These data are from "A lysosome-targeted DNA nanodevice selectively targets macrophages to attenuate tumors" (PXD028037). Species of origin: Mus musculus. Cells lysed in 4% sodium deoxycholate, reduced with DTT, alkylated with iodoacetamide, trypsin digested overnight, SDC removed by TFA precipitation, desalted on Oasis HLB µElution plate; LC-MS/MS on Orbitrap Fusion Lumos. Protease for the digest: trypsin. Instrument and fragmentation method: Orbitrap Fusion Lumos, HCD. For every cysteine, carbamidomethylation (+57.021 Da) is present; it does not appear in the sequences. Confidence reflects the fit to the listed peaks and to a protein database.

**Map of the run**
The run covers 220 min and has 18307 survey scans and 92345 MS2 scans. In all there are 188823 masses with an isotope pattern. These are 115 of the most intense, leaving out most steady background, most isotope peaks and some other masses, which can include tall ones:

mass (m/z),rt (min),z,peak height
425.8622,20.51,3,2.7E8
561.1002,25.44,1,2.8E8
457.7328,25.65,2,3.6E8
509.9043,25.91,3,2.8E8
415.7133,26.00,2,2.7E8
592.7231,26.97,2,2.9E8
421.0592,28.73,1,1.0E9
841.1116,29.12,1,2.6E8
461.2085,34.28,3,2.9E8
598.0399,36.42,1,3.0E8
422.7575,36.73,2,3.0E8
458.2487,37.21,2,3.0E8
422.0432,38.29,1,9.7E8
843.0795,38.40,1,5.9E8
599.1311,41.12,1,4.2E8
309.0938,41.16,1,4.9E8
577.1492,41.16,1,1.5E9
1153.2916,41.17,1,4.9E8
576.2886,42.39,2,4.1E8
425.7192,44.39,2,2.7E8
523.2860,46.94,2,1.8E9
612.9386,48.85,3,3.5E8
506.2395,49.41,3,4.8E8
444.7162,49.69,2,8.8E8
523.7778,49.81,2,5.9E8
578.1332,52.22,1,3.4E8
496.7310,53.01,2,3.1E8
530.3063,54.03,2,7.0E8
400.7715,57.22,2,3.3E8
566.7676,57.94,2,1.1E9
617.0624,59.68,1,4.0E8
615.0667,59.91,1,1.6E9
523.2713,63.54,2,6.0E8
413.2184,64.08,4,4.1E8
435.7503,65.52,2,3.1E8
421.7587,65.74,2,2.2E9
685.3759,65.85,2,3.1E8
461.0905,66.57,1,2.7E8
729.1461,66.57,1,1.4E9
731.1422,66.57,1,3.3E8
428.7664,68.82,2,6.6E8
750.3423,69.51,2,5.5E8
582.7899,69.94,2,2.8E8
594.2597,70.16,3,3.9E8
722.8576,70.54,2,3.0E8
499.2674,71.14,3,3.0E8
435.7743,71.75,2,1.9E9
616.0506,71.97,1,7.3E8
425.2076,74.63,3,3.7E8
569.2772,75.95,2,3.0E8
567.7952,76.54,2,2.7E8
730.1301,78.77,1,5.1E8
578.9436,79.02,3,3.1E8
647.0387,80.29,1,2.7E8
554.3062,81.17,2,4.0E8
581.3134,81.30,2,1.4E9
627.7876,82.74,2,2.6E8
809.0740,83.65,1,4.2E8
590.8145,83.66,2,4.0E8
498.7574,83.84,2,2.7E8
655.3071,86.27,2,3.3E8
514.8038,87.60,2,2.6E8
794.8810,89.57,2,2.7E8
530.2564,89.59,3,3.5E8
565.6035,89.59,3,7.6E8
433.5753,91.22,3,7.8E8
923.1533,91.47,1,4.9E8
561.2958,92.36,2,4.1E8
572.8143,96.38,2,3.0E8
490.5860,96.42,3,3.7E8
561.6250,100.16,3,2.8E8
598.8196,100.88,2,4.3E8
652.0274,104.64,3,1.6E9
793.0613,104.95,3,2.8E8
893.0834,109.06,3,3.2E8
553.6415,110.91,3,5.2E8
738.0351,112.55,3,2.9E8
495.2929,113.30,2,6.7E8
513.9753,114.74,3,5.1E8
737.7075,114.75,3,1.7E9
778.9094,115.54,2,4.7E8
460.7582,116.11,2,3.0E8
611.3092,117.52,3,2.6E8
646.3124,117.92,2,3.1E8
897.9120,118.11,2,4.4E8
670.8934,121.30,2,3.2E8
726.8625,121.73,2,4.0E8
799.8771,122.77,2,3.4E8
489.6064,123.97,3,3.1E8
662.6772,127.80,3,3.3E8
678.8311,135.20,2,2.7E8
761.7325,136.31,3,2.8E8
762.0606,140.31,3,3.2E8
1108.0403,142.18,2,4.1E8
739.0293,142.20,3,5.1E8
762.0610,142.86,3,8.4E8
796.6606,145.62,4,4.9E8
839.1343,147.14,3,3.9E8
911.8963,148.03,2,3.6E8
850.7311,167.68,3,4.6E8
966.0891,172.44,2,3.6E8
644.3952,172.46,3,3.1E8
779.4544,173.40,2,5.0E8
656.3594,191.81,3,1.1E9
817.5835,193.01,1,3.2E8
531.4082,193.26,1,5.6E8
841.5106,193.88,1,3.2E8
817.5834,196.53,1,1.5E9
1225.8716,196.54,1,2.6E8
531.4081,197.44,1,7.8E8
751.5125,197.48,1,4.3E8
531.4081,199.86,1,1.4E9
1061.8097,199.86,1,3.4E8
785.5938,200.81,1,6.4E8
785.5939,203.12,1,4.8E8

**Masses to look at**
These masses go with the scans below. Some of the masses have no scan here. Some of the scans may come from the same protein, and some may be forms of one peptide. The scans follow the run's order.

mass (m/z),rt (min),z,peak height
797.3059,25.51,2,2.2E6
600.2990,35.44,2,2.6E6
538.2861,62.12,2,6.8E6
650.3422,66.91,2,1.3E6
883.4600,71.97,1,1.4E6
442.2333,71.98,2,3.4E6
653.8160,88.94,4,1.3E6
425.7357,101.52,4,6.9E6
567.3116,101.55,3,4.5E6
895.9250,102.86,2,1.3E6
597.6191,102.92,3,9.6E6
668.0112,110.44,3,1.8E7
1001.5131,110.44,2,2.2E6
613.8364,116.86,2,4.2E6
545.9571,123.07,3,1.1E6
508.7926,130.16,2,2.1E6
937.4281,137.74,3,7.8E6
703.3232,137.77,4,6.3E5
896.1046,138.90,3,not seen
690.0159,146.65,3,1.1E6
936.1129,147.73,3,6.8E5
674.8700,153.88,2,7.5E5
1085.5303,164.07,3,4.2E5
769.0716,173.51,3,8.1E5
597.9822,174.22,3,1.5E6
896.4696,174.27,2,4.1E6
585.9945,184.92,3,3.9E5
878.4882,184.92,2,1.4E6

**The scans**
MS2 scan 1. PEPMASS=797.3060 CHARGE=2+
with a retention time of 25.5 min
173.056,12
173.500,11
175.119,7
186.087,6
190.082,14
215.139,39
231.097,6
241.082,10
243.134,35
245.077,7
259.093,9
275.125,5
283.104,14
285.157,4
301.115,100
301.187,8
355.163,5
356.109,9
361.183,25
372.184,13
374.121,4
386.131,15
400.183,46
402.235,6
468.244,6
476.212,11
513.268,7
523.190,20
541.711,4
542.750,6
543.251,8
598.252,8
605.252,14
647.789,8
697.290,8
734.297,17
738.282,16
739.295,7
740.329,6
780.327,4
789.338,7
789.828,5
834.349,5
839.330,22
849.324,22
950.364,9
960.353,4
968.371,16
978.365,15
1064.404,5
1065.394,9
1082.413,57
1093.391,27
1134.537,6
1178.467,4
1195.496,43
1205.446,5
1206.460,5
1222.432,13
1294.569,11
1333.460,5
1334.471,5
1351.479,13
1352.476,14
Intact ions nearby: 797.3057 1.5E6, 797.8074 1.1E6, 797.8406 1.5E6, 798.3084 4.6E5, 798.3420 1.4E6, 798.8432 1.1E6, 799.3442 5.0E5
Top hit: LEEEDEDEEDGER, secure, 99%
Source protein: Calpain-2 catalytic subunit (Capn2, O08529)
Assigned peaks: y1 (175.119) | a2 (215.139) | b2 (243.134) | internal EED-H2O (356.109) | y3 (361.183) | internal EED (374.121) | y4 (476.212) | y5 (605.252) | y6 (734.297) | y7 (849.324) | y8-H2O (960.353) | y8 (978.365) | y9 (1093.391) | y10 (1222.432) | y11-H2O (1333.460) | y11-H2O isotope (1334.471) | y11 (1351.479) | y11 isotope (1352.476)

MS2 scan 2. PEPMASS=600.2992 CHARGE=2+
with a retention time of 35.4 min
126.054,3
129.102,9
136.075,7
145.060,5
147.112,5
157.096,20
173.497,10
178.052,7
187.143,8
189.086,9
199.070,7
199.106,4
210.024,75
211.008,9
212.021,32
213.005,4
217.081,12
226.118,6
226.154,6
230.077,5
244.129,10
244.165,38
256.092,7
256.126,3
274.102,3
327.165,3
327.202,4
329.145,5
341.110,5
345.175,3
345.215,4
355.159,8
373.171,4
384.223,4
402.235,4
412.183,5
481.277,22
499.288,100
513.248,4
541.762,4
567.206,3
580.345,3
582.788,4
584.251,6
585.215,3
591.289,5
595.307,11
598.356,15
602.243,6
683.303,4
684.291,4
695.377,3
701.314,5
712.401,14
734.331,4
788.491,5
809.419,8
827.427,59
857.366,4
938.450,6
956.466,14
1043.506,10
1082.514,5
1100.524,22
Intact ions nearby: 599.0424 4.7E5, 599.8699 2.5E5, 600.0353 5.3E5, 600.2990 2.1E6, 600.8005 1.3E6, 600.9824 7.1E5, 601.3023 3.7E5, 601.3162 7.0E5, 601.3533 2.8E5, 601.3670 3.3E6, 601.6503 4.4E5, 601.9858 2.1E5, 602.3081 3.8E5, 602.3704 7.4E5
Top hit: VGSEN[Deamidated]NVPGTPK, secure, 98%
Source protein: Integrin alpha-X (Itgax, Q9QXH4)
Assigned peaks: a2 (129.102) | internal GS (145.060) | y1 (147.112) | b2 (157.096) | internal SE-CO (189.086) | internal SE-H2O (199.070) | internal TP (199.106) | internal SE (217.081) | b3-H2O (226.118) | y2-H2O (226.154) | internal N[Deamidated]N (230.077) | b3 (244.129) | y2 (244.165) | internal GSE-H2O (256.092) | internal GSE (274.102) | y3-H2O (327.202) | internal N[Deamidated]NV (329.145) | a4 (345.175) | y3 (345.215) | b4-H2O (355.159) | b4 (373.171) | y4-H2O (384.223) | y4 (402.235) | y5-H2O (481.277) | y5 (499.288) | y10-H2O++ (513.248) | y11-H2O++ (541.762) | y6-H2O (580.345) | b6-NH3 (585.215) | prec-H2O++ (591.289) | y6 (598.356) | b6 (602.243) | b7-H2O (683.303) | b7-NH3 (684.291) | y7-NH3 (695.377) | b7 (701.314) | y7 (712.401) | y8-H2O (809.419) | y8 (827.427) | y9-H2O (938.450) | y9 (956.466) | y10 (1043.506) | y11-H2O (1082.514) | y11 (1100.524)

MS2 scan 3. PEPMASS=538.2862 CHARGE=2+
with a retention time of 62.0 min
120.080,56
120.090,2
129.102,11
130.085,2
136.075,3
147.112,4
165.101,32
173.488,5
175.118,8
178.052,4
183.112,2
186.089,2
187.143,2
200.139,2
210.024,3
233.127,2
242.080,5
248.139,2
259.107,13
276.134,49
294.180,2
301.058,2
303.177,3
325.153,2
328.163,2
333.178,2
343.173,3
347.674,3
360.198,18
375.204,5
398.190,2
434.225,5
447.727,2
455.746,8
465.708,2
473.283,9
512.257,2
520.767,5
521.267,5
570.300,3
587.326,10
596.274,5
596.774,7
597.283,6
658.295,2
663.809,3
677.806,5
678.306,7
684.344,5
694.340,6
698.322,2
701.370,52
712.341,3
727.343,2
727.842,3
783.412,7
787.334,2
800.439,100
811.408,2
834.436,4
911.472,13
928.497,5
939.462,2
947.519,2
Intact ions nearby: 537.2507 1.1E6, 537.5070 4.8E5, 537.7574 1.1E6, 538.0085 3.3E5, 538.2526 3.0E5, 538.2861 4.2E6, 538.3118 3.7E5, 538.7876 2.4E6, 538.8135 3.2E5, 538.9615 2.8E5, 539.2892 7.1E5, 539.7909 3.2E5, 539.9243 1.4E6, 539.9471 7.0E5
Top hit: FQVNNLGQR, secure, 99%
Source protein: Integrin alpha-X (Itgax, Q9QXH4)
Assigned peaks: imm. F (120.080) | y1 (175.118) | internal GQ (186.089) | a2 (248.139) | b2-NH3 (259.107) | b2 (276.134) | y2 (303.177) | internal VNN (328.163) | y3-NH3 (343.173) | y3 (360.198) | b3 (375.204) | y4 (473.283) | y5-NH3 (570.300) | y5 (587.326) | y6-NH3 (684.344) | y6 (701.370) | y7-NH3 (783.412) | y7 (800.439) | y8-NH3 (911.472) | y8 (928.497)

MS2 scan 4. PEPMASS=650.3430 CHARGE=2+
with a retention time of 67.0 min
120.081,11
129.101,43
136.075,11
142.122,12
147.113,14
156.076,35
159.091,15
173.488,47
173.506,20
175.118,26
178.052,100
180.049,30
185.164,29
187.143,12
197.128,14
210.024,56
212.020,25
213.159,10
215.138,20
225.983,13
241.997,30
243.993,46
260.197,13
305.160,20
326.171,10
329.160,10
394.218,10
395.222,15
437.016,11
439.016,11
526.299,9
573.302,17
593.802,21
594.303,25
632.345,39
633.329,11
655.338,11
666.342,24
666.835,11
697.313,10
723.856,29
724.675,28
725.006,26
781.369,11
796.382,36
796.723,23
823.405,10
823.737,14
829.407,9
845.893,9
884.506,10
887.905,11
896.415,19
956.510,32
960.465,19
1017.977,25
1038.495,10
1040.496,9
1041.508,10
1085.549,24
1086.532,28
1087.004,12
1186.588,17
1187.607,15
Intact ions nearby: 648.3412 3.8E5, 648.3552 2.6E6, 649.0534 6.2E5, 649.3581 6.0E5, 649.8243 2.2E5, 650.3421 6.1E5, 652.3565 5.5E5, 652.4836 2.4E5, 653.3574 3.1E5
Top hit: ITESTLEHELK, secure, 99%
Source protein: Dedicator of cytokinesis protein 8 (Dock8, Q8C147)
Assigned peaks: y1-H2O (129.101) | y1 (147.113) | a2 (187.143) | b2-H2O (197.128) | b2 (215.138) | y2 (260.197) | b3-H2O (326.171) | y4 (526.299) | y10++ (593.802) | y10++ isotope (594.303) | y5 (655.338) | y8 (956.510) | b9 (1040.496) | b9 isotope (1041.508) | y9 (1085.549) | y10 (1186.588)

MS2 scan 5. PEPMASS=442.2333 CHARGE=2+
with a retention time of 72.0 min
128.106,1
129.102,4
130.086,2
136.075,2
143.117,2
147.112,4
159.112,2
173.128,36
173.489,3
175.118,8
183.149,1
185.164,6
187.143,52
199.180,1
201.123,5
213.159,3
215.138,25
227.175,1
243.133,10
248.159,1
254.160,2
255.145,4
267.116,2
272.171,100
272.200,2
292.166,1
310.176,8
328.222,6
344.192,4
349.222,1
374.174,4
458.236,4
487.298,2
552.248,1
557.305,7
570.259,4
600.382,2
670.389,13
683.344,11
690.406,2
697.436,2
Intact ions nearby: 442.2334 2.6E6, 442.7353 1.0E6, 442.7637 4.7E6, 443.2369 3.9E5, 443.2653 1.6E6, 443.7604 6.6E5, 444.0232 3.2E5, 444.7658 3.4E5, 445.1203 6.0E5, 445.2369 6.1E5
Top hit: TVLEMYK, probable, 95%
Source protein: Integrin alpha-X (Itgax, Q9QXH4)
Assigned peaks: y1-H2O (129.102) | y1-NH3 (130.086) | imm. Y (136.075) | y1 (147.112) | a2 (173.128) | b2 (201.123) | y2-H2O (292.166) | y2 (310.176) | internal LEM (374.174) | y4-H2O (552.248) | y4 (570.259) | y5 (683.344)
Likely co-fragmented peptide: TLLVADPR (2+), giving y1 (175.118) | b2 (215.138) | y2 (272.171) | b3 (328.222) | y4 (458.236) | y5 (557.305) | y6 (670.389)

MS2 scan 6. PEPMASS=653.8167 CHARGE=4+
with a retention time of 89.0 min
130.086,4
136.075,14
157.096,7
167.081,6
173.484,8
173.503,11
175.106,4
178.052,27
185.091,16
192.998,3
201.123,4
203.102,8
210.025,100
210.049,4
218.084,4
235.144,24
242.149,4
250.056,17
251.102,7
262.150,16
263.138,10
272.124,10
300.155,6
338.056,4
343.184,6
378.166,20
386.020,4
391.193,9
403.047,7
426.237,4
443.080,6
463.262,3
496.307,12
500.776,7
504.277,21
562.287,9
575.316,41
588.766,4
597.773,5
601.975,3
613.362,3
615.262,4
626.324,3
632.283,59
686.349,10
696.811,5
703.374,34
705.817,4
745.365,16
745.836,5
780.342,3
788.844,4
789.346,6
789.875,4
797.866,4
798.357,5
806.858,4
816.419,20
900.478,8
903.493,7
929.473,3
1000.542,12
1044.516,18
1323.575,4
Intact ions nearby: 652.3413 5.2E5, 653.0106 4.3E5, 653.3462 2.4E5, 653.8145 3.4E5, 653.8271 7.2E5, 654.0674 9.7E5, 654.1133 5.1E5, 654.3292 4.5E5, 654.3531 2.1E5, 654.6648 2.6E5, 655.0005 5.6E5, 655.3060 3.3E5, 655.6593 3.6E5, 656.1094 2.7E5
Top hit: TTSPATDAGHVQETSEPSLQALESR, probable, 90%
Source protein: Aminoacyl tRNA synthase complex-interacting multifunctional protein 2 (Aimp2, Q8R010)
Assigned peaks: a2 (175.106) | b2-H2O (185.091) | b2 (203.102) | y2 (262.150) | b3-H2O (272.124) | y6-H2O++ (343.184) | y3 (391.193) | internal PSLQ (426.237) | y9++ (500.776) | y4 (504.277) | y5 (575.316) | y6-NH3 (686.349) | y6 (703.374) | b16++ (806.858) | y8 (903.493) | y9 (1000.542)

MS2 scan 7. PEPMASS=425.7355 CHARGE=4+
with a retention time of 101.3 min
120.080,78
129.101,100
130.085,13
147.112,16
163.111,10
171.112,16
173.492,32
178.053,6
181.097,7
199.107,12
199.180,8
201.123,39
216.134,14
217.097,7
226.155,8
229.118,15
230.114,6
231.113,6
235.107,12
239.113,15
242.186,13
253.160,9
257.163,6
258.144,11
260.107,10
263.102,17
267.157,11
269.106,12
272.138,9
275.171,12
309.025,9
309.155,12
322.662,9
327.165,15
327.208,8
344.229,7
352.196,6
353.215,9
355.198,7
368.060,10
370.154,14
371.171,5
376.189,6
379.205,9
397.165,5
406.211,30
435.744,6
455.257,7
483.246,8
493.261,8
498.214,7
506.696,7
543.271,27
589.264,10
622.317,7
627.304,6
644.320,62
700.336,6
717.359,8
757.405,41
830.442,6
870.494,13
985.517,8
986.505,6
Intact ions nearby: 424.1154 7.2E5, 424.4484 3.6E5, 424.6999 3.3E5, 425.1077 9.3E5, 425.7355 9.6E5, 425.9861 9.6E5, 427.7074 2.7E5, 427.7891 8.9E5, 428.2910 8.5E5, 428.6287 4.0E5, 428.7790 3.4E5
Top hit: LKPTQFDLLTHMQK, secure, 99%
Source protein: Integrin alpha-X (Itgax, Q9QXH4)
Assigned peaks: imm. F (120.080) | y1-H2O (129.101) | y1-NH3 (130.085) | y1 (147.112) | internal PT-CO (171.112) | internal PT-H2O (181.097) | internal PT (199.107) | internal DL-CO (201.123) | internal KP (226.155) | internal DL (229.118) | internal TQ (230.114) | internal FD-CO (235.107) | internal TH (239.113) | b2 (242.186) | y2-H2O (257.163) | y2-NH3 (258.144) | internal MQ (260.107) | internal FD (263.102) | internal HM (269.106) | y4++ (272.138) | y2 (275.171) | internal PTQ-H2O (309.155) | y5++ (322.662) | internal PTQ (327.165) | internal LTH (352.196) | internal THM (370.154) | internal FDL (376.189) | y6++ (379.205) | internal HMQ (397.165) | y3 (406.211) | y7++ (435.744) | internal KPTQ (455.257) | y8++ (493.261) | internal THMQ (498.214) | y4 (543.271) | internal PTQFD (589.264) | y10-NH3++ (622.317) | y5 (644.320) | y6 (757.405) | b7 (830.442) | y7 (870.494) | y8 (985.517)

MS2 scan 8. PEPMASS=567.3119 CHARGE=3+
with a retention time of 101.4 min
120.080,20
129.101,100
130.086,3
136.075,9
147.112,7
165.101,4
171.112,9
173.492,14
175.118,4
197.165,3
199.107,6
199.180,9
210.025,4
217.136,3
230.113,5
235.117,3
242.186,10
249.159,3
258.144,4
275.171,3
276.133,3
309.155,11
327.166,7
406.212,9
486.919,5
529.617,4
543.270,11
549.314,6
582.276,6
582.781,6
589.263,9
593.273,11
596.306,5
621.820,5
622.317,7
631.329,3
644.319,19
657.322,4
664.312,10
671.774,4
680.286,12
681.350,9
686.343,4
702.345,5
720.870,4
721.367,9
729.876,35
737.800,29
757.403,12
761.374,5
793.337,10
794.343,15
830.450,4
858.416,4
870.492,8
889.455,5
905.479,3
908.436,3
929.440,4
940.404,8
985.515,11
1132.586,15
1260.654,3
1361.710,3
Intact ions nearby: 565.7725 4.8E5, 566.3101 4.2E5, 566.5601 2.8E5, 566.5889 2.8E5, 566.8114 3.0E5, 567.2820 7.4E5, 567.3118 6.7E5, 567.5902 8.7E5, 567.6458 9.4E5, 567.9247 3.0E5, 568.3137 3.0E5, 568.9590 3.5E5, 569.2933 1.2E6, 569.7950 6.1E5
The same neutral mass as scan 7, in a different charge state and at about the same time. Recurring here: scan 7's y1, y2, y3, y4, y5, y6, y7 and y8.
Top hit: LKPTQFDLLTHMQK, secure, 99%
Source protein: Integrin alpha-X (Itgax, Q9QXH4)
Assigned peaks: imm. F (120.080) | y1-H2O (129.101) | y1-NH3 (130.086) | y1 (147.112) | b2 (242.186) | y2-NH3 (258.144) | y2 (275.171) | internal PTQ-H2O (309.155) | internal PTQ (327.166) | y3 (406.212) | y12+++ (486.919) | y13+++ (529.617) | y4 (543.270) | internal PTQFD (589.263) | y10-H2O++ (621.820) | y10-NH3++ (622.317) | y5 (644.319) | y11++ (681.350) | internal PTQFDL (702.345) | y12-H2O++ (720.870) | y12-NH3++ (721.367) | y12++ (729.876) | y6 (757.403) | b7 (830.450) | y7 (870.492) | y8 (985.515) | y9 (1132.586) | y10 (1260.654) | y11 (1361.710)

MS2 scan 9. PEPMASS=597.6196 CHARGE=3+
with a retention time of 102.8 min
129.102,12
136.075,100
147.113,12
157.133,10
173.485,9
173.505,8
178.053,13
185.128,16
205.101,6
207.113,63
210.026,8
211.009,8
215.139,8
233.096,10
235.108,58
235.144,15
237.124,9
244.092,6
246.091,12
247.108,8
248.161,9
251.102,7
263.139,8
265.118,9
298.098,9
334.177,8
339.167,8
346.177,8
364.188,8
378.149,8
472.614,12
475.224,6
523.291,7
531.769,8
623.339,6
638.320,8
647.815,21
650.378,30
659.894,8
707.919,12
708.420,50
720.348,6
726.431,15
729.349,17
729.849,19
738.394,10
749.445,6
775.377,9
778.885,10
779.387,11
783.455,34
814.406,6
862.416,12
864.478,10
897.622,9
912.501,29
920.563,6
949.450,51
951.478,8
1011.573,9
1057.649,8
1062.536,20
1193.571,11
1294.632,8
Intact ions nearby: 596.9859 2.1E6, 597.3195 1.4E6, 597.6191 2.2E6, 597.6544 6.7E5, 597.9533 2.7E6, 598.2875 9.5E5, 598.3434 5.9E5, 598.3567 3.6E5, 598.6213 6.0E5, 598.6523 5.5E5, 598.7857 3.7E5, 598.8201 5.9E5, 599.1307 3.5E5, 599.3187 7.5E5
Top hit: YAVYTMISSHDQFTK, secure, 99%
Source protein: Integrin alpha-X (Itgax, Q9QXH4)
Assigned peaks: y1-H2O (129.102) | imm. Y (136.075) | y1 (147.113) | internal TM-CO (205.101) | a2 (207.113) | internal TM (233.096) | b2 (235.108) | internal VY-CO (235.144) | internal YT-CO (237.124) | internal YT-H2O (247.108) | y2 (248.161) | internal VY (263.139) | internal YT (265.118) | b3 (334.177) | internal VYT-H2O (346.177) | internal VYT (364.188) | y8++ (475.224) | y4 (523.291) | y9++ (531.769) | y5 (638.320) | y11++ (647.815) | y12-H2O++ (720.348) | y12++ (729.349) | y12++ isotope (729.849) | y6 (775.377) | y13++ (778.885) | y13++ isotope (779.387) | y14++ (814.406) | y7 (862.416) | y8 (949.450) | y9 (1062.536) | y10 (1193.571) | y11 (1294.632)

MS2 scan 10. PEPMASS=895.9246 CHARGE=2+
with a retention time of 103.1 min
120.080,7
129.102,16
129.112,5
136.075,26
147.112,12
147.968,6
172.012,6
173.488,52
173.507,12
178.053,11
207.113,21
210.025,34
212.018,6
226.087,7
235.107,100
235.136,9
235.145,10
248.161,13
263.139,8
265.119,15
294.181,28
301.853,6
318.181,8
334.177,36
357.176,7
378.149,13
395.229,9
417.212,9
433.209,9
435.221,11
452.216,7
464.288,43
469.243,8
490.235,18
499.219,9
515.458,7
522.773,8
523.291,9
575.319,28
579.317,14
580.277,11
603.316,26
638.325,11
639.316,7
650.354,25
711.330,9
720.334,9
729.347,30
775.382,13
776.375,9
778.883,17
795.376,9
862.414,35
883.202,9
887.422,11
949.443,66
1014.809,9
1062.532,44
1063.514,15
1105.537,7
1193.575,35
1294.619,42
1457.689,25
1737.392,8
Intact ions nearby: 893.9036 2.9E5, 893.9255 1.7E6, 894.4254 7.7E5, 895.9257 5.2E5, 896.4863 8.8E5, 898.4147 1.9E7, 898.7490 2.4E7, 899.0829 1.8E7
Same neutral mass as scan 9, at another charge and at about the same time. The peaks in common include that scan's y6, y7, y8, y9, y10, y11, y12++ and y13++.
Top hit: YAVYTMISSHDQFTK, secure, 99%
Source protein: Integrin alpha-X (Itgax, Q9QXH4)
Assigned peaks: imm. F (120.080) | y1-H2O (129.102) | imm. Y (136.075) | y1 (147.112) | a2 (207.113) | b2 (235.107) | internal VY-CO (235.145) | y2 (248.161) | internal VY (263.139) | internal YT (265.119) | b3 (334.177) | y3 (395.229) | y9-H2O++ (522.773) | y4 (523.291) | b5-H2O (580.277) | y5 (638.325) | b6-H2O (711.330) | y12-H2O++ (720.334) | y12++ (729.347) | y6 (775.382) | y13++ (778.883) | y7 (862.414) | prec-NH3++ (887.422) | y8 (949.443) | y9 (1062.532) | y10 (1193.575) | y11 (1294.619) | y12 (1457.689)

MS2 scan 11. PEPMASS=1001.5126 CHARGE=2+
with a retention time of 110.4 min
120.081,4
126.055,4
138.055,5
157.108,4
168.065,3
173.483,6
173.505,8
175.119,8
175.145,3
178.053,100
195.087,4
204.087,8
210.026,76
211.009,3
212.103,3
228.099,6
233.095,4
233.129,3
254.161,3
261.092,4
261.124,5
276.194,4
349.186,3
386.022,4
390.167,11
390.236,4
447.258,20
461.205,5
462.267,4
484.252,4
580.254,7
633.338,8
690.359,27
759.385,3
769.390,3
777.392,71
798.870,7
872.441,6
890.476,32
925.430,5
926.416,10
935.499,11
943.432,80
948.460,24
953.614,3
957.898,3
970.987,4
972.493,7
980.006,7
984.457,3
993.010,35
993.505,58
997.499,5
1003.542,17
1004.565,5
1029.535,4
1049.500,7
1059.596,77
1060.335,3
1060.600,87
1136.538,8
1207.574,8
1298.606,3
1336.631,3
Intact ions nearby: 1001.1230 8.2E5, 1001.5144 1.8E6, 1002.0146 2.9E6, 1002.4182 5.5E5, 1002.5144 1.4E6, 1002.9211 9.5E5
Top hit: RPTEICADPQFIIGGATR, uncertain, 60%
Source protein: Calpain-2 catalytic subunit (Capn2, O08529), if the peptide is right
Assigned peaks: imm. F (120.081) | y1-H2O (157.108) | y1 (175.119) | b2 (254.161) | b4 (484.252) | b8 (943.432) | y10 (1059.596) | y10 isotope (1060.600)
Likely co-fragmented peptide: EMFPYEASTPTGISASCR (2+), giving b2 (261.092) | y5 (580.254) | y9 (948.460) | y10 (1049.500) | y11 (1136.538) | y12 (1207.574)

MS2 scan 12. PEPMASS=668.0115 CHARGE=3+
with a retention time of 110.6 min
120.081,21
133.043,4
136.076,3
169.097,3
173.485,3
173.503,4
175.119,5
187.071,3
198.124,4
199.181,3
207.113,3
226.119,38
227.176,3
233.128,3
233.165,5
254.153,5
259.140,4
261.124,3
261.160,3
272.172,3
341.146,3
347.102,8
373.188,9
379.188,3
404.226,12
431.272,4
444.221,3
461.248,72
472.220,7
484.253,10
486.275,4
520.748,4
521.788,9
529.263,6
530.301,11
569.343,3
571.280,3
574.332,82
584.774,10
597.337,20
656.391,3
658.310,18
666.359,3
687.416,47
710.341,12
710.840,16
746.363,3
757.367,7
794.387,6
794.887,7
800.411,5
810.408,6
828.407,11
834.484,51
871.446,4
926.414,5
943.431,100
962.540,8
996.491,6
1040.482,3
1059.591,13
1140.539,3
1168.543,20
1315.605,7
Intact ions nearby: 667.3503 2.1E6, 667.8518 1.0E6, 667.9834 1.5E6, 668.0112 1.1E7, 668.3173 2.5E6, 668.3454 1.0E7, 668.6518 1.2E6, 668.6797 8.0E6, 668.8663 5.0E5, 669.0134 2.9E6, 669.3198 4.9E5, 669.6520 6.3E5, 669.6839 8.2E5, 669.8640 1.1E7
Top hit: RPTEICADPQFIIGGATR, secure, 99%
Source protein: Calpain-2 catalytic subunit (Capn2, O08529)
Assigned peaks: imm. F (120.081) | imm. C(cam) (133.043) | y1 (175.119) | internal AD (187.071) | internal PQ-CO (198.124) | internal II-CO (199.181) | internal PQ (226.119) | internal II (227.176) | internal FI-CO (233.165) | y2-NH3 (259.140) | internal FI (261.160) | internal DPQ (341.146) | internal CAD (347.102) | internal PQF (373.188) | b6++ (379.188) | y4 (404.226) | y5-NH3 (444.221) | y5 (461.248) | b8++ (472.220) | b4 (484.253) | internal PQFI (486.275) | b9++ (520.748) | y10-NH3++ (521.788) | y10++ (530.301) | a5 (569.343) | y6 (574.332) | b10++ (584.774) | b5 (597.337) | b11++ (658.310) | y7 (687.416) | b6 (757.367) | a7 (800.411) | b7 (828.407) | y8 (834.484) | b8 (943.431) | y9 (962.540) | b9 (1040.482) | y10 (1059.591) | b10 (1168.543) | b11 (1315.605)

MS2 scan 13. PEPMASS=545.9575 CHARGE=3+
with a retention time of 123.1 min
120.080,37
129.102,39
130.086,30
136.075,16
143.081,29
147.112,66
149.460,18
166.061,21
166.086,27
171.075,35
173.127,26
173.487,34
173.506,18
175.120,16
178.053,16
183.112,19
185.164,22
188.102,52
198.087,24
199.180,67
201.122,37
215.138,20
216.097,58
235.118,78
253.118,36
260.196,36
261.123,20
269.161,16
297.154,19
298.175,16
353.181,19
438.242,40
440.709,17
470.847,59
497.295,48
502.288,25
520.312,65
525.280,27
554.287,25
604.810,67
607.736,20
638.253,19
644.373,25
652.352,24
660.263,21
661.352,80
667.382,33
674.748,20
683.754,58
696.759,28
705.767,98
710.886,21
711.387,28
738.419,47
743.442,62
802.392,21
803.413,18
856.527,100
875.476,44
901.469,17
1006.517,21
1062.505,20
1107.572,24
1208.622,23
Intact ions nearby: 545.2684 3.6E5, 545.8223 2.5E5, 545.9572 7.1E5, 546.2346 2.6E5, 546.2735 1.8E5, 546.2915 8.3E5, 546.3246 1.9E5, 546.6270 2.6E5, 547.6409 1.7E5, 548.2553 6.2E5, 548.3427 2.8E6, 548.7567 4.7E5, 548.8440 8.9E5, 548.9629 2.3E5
Top hit: NTVLTTMHAFPYIK, secure, 99%
Source protein: Dedicator of cytokinesis protein 8 (Dock8, Q8C147)
Assigned peaks: imm. F (120.080) | y1-H2O (129.102) | y1-NH3 (130.086) | imm. Y (136.075) | y1 (147.112) | a2 (188.102) | b2-H2O (198.087) | b2 (216.097) | y2 (260.196) | b3-H2O (297.154) | y7++ (438.242) | y4 (520.312) | y9++ (554.287) | y10++ (604.810) | y11-H2O++ (652.352) | y11++ (661.352) | y5 (667.382) | y12++ (710.886) | y12++ isotope (711.387) | y6 (738.419) | y7 (875.476) | y8 (1006.517) | y9 (1107.572) | y10 (1208.622)

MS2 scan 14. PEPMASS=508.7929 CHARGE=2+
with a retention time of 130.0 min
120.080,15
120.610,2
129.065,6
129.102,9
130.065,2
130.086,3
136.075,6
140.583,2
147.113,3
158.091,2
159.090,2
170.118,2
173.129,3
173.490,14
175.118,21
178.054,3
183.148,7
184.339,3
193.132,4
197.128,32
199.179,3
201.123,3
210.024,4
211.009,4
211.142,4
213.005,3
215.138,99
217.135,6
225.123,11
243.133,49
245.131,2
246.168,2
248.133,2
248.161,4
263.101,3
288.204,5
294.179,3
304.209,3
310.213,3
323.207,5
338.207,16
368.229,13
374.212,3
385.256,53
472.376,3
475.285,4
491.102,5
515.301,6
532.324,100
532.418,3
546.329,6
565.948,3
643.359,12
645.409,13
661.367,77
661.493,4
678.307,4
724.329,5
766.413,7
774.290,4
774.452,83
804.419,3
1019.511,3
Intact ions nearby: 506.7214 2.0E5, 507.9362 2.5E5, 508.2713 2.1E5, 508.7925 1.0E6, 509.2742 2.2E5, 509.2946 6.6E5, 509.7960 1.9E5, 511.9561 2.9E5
Top hit: EILEFPIR, secure, 99%
Source protein: Dedicator of cytokinesis protein 8 (Dock8, Q8C147)
Assigned peaks: imm. F (120.080) | y1-NH3 (158.091) | y1 (175.118) | internal PI-CO (183.148) | internal PI (211.142) | a2 (215.138) | internal FP-CO (217.135) | b2-H2O (225.123) | b2 (243.133) | internal FP (245.131) | y2 (288.204) | b3-H2O (338.207) | y3-NH3 (368.229) | y3 (385.256) | y4-NH3 (515.301) | y4 (532.324) | y5-H2O (643.359) | y5 (661.367) | y6 (774.452)

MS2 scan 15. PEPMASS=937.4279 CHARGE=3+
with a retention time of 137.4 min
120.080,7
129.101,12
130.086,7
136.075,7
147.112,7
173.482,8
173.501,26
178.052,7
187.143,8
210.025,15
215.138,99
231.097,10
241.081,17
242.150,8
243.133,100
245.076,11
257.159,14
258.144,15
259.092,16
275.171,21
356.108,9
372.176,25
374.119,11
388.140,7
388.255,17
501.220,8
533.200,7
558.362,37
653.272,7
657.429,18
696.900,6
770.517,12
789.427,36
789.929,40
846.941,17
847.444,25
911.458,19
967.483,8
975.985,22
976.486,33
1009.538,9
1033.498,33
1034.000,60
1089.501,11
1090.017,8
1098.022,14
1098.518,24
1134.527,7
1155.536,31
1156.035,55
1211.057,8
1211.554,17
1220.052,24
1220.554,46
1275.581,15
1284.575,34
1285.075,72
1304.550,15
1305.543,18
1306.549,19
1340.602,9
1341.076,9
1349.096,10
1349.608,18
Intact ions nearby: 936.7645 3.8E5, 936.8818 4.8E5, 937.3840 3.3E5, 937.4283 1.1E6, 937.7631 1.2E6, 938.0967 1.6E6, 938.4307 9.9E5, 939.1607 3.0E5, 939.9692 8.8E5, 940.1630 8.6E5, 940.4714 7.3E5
Top hit: LEEEDEDEEDGERGCTFLVGLIQK, secure, 99%
Source protein: Calpain-2 catalytic subunit (Capn2, O08529)
Assigned peaks: imm. F (120.080) | y1-H2O (129.101) | y1-NH3 (130.086) | y1 (147.112) | a2 (215.138) | internal EE-CO (231.097) | internal EE-H2O (241.081) | internal IQ (242.150) | b2 (243.133) | internal ED (245.076) | y2-H2O (257.159) | y2-NH3 (258.144) | internal EE (259.092) | y2 (275.171) | internal EED-H2O (356.108) | b3 (372.176) | internal EED (374.119) | y3 (388.255) | b4 (501.220) | y5 (558.362) | y6 (657.429) | y7 (770.517) | y14++ (789.427) | y14++ isotope (789.929) | y15++ (846.941) | y15++ isotope (847.444) | y16++ (911.458) | y17++ (975.985) | y17++ isotope (976.486) | y18++ (1033.498) | y18++ isotope (1034.000) | y19-NH3++ (1089.501) | y19++ (1098.022) | y19++ isotope (1098.518) | y20++ (1155.536) | y20++ isotope (1156.035) | y21-H2O++ (1211.057) | y21-H2O++ isotope (1211.554) | y21++ (1220.052) | y21++ isotope (1220.554) | y22-H2O++ (1275.581) | y22++ (1284.575) | y22++ isotope (1285.075) | y23++ (1349.096) | y23++ isotope (1349.608)

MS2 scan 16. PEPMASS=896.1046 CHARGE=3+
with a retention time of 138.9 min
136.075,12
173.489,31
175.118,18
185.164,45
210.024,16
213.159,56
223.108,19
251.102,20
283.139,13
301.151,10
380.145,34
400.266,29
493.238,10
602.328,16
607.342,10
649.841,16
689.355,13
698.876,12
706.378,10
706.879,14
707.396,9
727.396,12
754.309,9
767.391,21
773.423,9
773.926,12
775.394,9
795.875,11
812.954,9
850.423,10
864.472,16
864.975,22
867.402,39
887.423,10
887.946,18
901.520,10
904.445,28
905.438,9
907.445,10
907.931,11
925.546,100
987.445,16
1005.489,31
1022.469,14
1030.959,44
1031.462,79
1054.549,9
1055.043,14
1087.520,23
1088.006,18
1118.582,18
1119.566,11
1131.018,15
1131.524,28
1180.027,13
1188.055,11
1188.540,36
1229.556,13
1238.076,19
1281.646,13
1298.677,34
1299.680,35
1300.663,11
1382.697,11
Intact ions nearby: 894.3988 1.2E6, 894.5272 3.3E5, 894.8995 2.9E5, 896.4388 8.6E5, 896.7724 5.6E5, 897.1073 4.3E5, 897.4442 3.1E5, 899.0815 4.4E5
Top hit: VLVNSLSCDQSTTYLTHCFATLR, secure, 99%
Source protein: Dedicator of cytokinesis protein 8 (Dock8, Q8C147)
Assigned peaks: imm. Y (136.075) | y1 (175.118) | a2 (185.164) | b2 (213.159) | internal VNS-H2O (283.139) | internal VNS (301.151) | y6 (767.391) | y7-NH3 (887.423) | y7 (904.445) | y15++ (907.445) | y16++ (987.445) | y8 (1005.489) | y17-NH3++ (1022.469) | y17++ (1030.959) | b18-H2O++ (1031.462) | y18++ (1087.520) | y9 (1118.582) | y19++ (1131.018) | y19++ isotope (1131.524) | y20++ (1188.055) | y10 (1281.646) | y11 (1382.697)

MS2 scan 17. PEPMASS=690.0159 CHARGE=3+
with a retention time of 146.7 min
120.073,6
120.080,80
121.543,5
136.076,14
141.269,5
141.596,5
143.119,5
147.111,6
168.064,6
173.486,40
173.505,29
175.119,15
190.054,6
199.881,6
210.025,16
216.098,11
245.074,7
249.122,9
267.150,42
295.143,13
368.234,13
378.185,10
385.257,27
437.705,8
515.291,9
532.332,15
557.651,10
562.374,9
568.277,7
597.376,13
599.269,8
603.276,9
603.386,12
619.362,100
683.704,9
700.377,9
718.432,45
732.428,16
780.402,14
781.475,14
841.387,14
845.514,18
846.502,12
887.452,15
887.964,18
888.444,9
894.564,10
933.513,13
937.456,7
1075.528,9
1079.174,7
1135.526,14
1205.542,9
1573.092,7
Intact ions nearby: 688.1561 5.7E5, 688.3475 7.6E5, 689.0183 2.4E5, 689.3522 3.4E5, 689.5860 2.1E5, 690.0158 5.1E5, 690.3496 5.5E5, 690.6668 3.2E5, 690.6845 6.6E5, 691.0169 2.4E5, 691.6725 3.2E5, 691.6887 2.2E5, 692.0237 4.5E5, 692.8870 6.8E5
Top hit: FFTLCHSLESQVSFPIR, secure, 99%
Source protein: Dedicator of cytokinesis protein 8 (Dock8, Q8C147)
Assigned peaks: imm. F (120.080) | y1 (175.119) | internal SQ (216.098) | internal FT (249.122) | a2 (267.150) | b2 (295.143) | y3-NH3 (368.234) | b3-H2O (378.185) | y3 (385.257) | y4-NH3 (515.291) | y4 (532.332) | b9++ (568.277) | y5 (619.362) | y12++ (700.377) | y6 (718.432) | y15++ (887.452) | y8 (933.513) | b9 (1135.526)

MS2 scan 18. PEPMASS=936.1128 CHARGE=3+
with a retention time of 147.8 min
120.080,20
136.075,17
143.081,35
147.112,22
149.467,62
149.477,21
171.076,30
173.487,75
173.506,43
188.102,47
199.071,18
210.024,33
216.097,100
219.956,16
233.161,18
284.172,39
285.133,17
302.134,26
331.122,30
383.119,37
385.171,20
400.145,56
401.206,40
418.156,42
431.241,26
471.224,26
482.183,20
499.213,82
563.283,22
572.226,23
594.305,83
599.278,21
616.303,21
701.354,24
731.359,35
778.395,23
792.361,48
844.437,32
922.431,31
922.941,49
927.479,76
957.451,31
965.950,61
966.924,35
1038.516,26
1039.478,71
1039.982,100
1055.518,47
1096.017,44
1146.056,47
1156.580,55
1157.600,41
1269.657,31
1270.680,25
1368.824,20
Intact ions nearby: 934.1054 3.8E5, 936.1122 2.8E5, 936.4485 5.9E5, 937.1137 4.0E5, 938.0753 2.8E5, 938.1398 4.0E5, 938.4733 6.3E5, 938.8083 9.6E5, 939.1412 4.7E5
Top hit: NTDSVVIFSGEGSDELTQGYIYFHK, secure, 99%
Source protein: Asparagine synthetase [glutamine-hydrolyzing] (Asns, Q61024)
Assigned peaks: imm. F (120.080) | imm. Y (136.075) | y1 (147.112) | a2 (188.102) | b2-NH3 (199.071) | b2 (216.097) | y2 (284.172) | internal FH (285.133) | internal DSV (302.134) | b3 (331.122) | b4-H2O (400.145) | internal DSVV (401.206) | b4 (418.156) | y3 (431.241) | b5-H2O (499.213) | y4 (594.305) | b6-NH3 (599.278) | b6 (616.303) | y13-NH3++ (792.361) | y16++ (922.431) | y7 (927.479) | y17++ (965.950) | y8-NH3 (1038.516) | y18++ (1039.478) | y18++ isotope (1039.982) | y8 (1055.518) | y19++ (1096.017) | y9 (1156.580) | y10 (1269.657)

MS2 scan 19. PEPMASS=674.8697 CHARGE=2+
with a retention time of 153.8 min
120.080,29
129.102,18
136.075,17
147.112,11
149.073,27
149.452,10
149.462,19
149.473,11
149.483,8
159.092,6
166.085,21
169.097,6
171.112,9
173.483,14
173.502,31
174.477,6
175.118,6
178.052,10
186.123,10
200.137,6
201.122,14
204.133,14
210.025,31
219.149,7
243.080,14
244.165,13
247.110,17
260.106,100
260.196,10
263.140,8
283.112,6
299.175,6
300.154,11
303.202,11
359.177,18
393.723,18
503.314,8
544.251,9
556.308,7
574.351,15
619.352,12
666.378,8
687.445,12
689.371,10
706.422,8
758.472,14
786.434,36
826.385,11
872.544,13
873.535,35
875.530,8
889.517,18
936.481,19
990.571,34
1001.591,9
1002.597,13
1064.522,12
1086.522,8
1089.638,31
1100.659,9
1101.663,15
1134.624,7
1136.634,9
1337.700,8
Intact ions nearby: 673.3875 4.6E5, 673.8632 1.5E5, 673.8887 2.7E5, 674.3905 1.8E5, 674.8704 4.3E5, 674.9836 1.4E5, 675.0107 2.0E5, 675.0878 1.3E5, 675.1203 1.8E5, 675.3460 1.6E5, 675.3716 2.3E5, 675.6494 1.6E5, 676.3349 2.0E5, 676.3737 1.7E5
Top hit: MQVTMALASLVGK, secure, 99%
Source protein: Dedicator of cytokinesis protein 8 (Dock8, Q8C147)
Assigned peaks: y1-H2O (129.102) | y1 (147.112) | y2-H2O (186.123) | y2 (204.133) | b2-NH3 (243.080) | b2 (260.106) | y3 (303.202) | b3 (359.177) | y5 (503.314) | y6 (574.351) | y7 (687.445) | y8 (758.472) | y9 (889.517) | y10 (990.571) | y11 (1089.638)

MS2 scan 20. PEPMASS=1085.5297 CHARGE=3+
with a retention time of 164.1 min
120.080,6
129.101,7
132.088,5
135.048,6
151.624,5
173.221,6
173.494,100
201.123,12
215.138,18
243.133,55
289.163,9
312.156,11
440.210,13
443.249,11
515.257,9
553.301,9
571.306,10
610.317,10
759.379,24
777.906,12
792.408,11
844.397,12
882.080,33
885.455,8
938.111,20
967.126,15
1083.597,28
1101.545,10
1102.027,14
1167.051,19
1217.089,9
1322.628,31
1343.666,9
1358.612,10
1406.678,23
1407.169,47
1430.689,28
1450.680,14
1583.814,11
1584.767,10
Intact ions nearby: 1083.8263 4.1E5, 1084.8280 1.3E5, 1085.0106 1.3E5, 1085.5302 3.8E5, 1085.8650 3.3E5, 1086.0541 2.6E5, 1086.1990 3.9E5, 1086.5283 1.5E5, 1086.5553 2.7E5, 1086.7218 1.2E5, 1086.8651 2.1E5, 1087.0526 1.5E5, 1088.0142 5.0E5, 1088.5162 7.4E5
Top hit: LEISPAPDVMNCCLTPEMLPVKPFPENR, probable, 90%
Source protein: Dedicator of cytokinesis protein 8 (Dock8, Q8C147)
Assigned peaks: imm. F (120.080) | a2 (215.138) | b2 (243.133) | y2 (289.163) | internal PDV (312.156) | b4 (443.249) | y4 (515.257) | y6 (759.379) | y25+++ (967.126) | y9 (1083.597) | y18++ (1101.545) | y19++ (1167.051) | y22++ (1322.628) | y24++ (1406.678) | y24++ isotope (1407.169)

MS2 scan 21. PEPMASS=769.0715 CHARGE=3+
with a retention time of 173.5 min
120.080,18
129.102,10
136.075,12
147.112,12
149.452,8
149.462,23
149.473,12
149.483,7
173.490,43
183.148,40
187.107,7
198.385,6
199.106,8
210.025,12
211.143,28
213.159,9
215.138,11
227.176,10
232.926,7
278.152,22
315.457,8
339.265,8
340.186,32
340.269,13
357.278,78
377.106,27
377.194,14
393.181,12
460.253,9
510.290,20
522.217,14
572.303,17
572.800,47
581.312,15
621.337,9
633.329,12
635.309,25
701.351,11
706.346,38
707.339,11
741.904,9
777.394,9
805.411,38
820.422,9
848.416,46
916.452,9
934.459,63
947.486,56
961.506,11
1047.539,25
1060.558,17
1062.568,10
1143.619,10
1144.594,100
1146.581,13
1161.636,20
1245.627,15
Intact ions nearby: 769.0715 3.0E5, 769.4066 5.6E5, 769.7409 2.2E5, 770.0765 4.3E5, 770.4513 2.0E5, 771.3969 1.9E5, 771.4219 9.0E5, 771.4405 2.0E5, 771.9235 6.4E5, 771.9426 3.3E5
Top hit: VSQKEEFVLTPIEVAIEDMK, secure, 99%
Source protein: Dedicator of cytokinesis protein 8 (Dock8, Q8C147)
Assigned peaks: imm. F (120.080) | y1-H2O (129.102) | y1 (147.112) | internal PI-CO (183.148) | b2 (187.107) | internal TP (199.106) | internal PI (211.143) | internal VL (213.159) | internal LT (215.138) | y2 (278.152) | internal PIE (340.186) | y3 (393.181) | internal PIEVA (510.290) | y4 (522.217) | b5 (572.303) | y10++ (572.800) | b10++ (581.312) | y5 (635.309) | b6 (701.351) | y6 (706.346) | b13-H2O++ (741.904) | y7 (805.411) | a7 (820.422) | b7 (848.416) | y8-H2O (916.452) | y8 (934.459) | b8 (947.486) | y9 (1047.539) | b9 (1060.558) | b10-H2O (1143.619) | y10 (1144.594) | y11 (1245.627)

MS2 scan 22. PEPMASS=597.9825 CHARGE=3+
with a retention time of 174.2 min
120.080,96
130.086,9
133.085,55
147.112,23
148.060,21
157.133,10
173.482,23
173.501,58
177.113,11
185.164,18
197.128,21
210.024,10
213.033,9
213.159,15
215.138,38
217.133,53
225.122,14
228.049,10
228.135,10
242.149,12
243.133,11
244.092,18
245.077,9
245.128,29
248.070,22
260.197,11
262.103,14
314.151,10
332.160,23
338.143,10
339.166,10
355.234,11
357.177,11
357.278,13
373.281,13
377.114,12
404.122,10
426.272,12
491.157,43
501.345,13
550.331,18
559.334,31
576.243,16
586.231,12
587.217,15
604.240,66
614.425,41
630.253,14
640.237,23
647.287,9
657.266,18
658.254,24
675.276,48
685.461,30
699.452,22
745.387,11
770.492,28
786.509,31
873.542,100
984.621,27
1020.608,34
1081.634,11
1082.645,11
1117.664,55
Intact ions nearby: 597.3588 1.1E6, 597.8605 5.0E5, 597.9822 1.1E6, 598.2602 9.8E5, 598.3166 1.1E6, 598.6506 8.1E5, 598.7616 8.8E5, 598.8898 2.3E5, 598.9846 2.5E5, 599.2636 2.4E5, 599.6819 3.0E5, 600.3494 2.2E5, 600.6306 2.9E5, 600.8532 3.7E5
Top hit: SCENLAPFSTALQLLK, secure, 99%
Source protein: Aminoacyl tRNA synthase complex-interacting multifunctional protein 2 (Aimp2, Q8R010)
Assigned peaks: imm. F (120.080) | y1-NH3 (130.086) | y1 (147.112) | internal PF-CO (217.133) | internal NL (228.135) | internal LQ (242.149) | internal EN (244.092) | internal PF (245.128) | b2 (248.070) | y2 (260.197) | internal PFS-H2O (314.151) | internal PFS (332.160) | internal ENL-H2O (339.166) | internal LQL (355.234) | internal ENL (357.177) | y3 (373.281) | b3 (377.114) | internal CEN (404.122) | internal ALQL (426.272) | b4 (491.157) | y4 (501.345) | y10-H2O++ (550.331) | y10++ (559.334) | a5 (576.243) | b5-H2O (586.231) | b5-NH3 (587.217) | b5 (604.240) | y5 (614.425) | a6 (647.287) | b6-H2O (657.266) | b6-NH3 (658.254) | b6 (675.276) | y6 (685.461) | y7 (786.509) | y8 (873.542) | y9 (1020.608) | y10 (1117.664)

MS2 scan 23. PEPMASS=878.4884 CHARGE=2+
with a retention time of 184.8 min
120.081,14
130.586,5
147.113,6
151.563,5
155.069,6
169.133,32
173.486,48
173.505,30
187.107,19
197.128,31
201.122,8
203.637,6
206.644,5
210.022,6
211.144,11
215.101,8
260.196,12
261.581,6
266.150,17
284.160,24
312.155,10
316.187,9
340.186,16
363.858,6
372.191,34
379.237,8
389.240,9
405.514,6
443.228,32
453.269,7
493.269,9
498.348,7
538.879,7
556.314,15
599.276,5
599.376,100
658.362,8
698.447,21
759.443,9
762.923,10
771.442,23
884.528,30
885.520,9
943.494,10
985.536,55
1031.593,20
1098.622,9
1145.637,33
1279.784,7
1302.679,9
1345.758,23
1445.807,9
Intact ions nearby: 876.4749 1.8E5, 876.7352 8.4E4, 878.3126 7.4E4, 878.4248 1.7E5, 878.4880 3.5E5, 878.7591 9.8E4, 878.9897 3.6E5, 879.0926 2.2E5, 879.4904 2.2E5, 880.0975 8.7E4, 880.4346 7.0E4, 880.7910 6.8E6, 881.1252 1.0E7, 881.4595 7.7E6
Top hit: DVPVSINFWVPIELK, secure, 99%
Source protein: Integrin alpha-X (Itgax, Q9QXH4)
Assigned peaks: imm. F (120.081) | y1 (147.113) | internal VP-CO (169.133) | a2 (187.107) | internal VP (197.128) | internal SI (201.122) | internal PI (211.144) | b2 (215.101) | y2 (260.196) | a3 (284.160) | b3 (312.155) | internal PIE (340.186) | y3 (389.240) | internal PIEL (453.269) | y5 (599.376) | y6 (698.447) | y13-NH3++ (762.923) | y13++ (771.442) | y7 (884.528) | y8 (1031.593) | y9 (1145.637) | y11 (1345.758)

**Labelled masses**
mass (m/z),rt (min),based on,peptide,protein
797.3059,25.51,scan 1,LEEEDEDEEDGER,Capn2
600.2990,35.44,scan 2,VGSEN[Deamidated]NVPGTPK,Itgax
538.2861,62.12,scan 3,FQVNNLGQR,Itgax
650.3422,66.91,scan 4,ITESTLEHELK,Dock8
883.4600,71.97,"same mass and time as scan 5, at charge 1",TVLEMYK,Itgax
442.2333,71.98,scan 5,TVLEMYK,Itgax
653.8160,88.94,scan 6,TTSPATDAGHVQETSEPSLQALESR,Aimp2
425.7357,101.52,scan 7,LKPTQFDLLTHMQK,Itgax
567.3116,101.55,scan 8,LKPTQFDLLTHMQK,Itgax
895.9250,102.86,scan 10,YAVYTMISSHDQFTK,Itgax
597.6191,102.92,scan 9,YAVYTMISSHDQFTK,Itgax
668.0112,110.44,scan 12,RPTEICADPQFIIGGATR,Capn2
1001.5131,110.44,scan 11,RPTEICADPQFIIGGATR (uncertain),"Capn2, if the peptide is right"
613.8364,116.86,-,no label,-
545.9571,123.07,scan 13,NTVLTTMHAFPYIK,Dock8
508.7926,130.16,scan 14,EILEFPIR,Dock8
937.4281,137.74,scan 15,LEEEDEDEEDGERGCTFLVGLIQK,Capn2
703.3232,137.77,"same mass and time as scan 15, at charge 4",LEEEDEDEEDGERGCTFLVGLIQK,Capn2
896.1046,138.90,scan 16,VLVNSLSCDQSTTYLTHCFATLR,Dock8
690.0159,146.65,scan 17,FFTLCHSLESQVSFPIR,Dock8
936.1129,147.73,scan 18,NTDSVVIFSGEGSDELTQGYIYFHK,Asns
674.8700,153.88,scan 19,MQVTMALASLVGK,Dock8
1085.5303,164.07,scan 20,LEISPAPDVMNCCLTPEMLPVKPFPENR,Dock8
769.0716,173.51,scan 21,VSQKEEFVLTPIEVAIEDMK,Dock8
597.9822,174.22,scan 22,SCENLAPFSTALQLLK,Aimp2
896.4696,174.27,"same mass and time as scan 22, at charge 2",SCENLAPFSTALQLLK,Aimp2
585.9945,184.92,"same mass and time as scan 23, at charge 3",DVPVSINFWVPIELK,Itgax
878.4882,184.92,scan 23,DVPVSINFWVPIELK,Itgax

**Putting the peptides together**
- Scans 1, 12 and 15: 3 peptides of Calpain-2 catalytic subunit (Capn2, O08529). These scans cover residues 77-94 and 391-414 of its 700 residues. Scan 11 may belong here too.
- Scans 2, 3, 5, 7, 8, 9, 10 and 23: 6 peptides of Integrin alpha-X (Itgax, Q9QXH4). These scans cover residues 910-921, 932-946, 965-988, 1012-1025 and 1104-1110 of its 1169 residues.
- Scans 4, 13, 14, 16, 17, 19, 20 and 21: 8 peptides of Dedicator of cytokinesis protein 8 (Dock8, Q8C147). These scans cover residues 511-538, 544-551, 743-759, 765-775, 1465-1487, 1550-1562, 1917-1930 and 1935-1954 of its 2100 residues.
- Scans 6 and 22: 2 peptides of Aminoacyl tRNA synthase complex-interacting multifunctional protein 2 (Aimp2, Q8R010). These scans cover residues 34-58 and 305-320 of its 320 residues.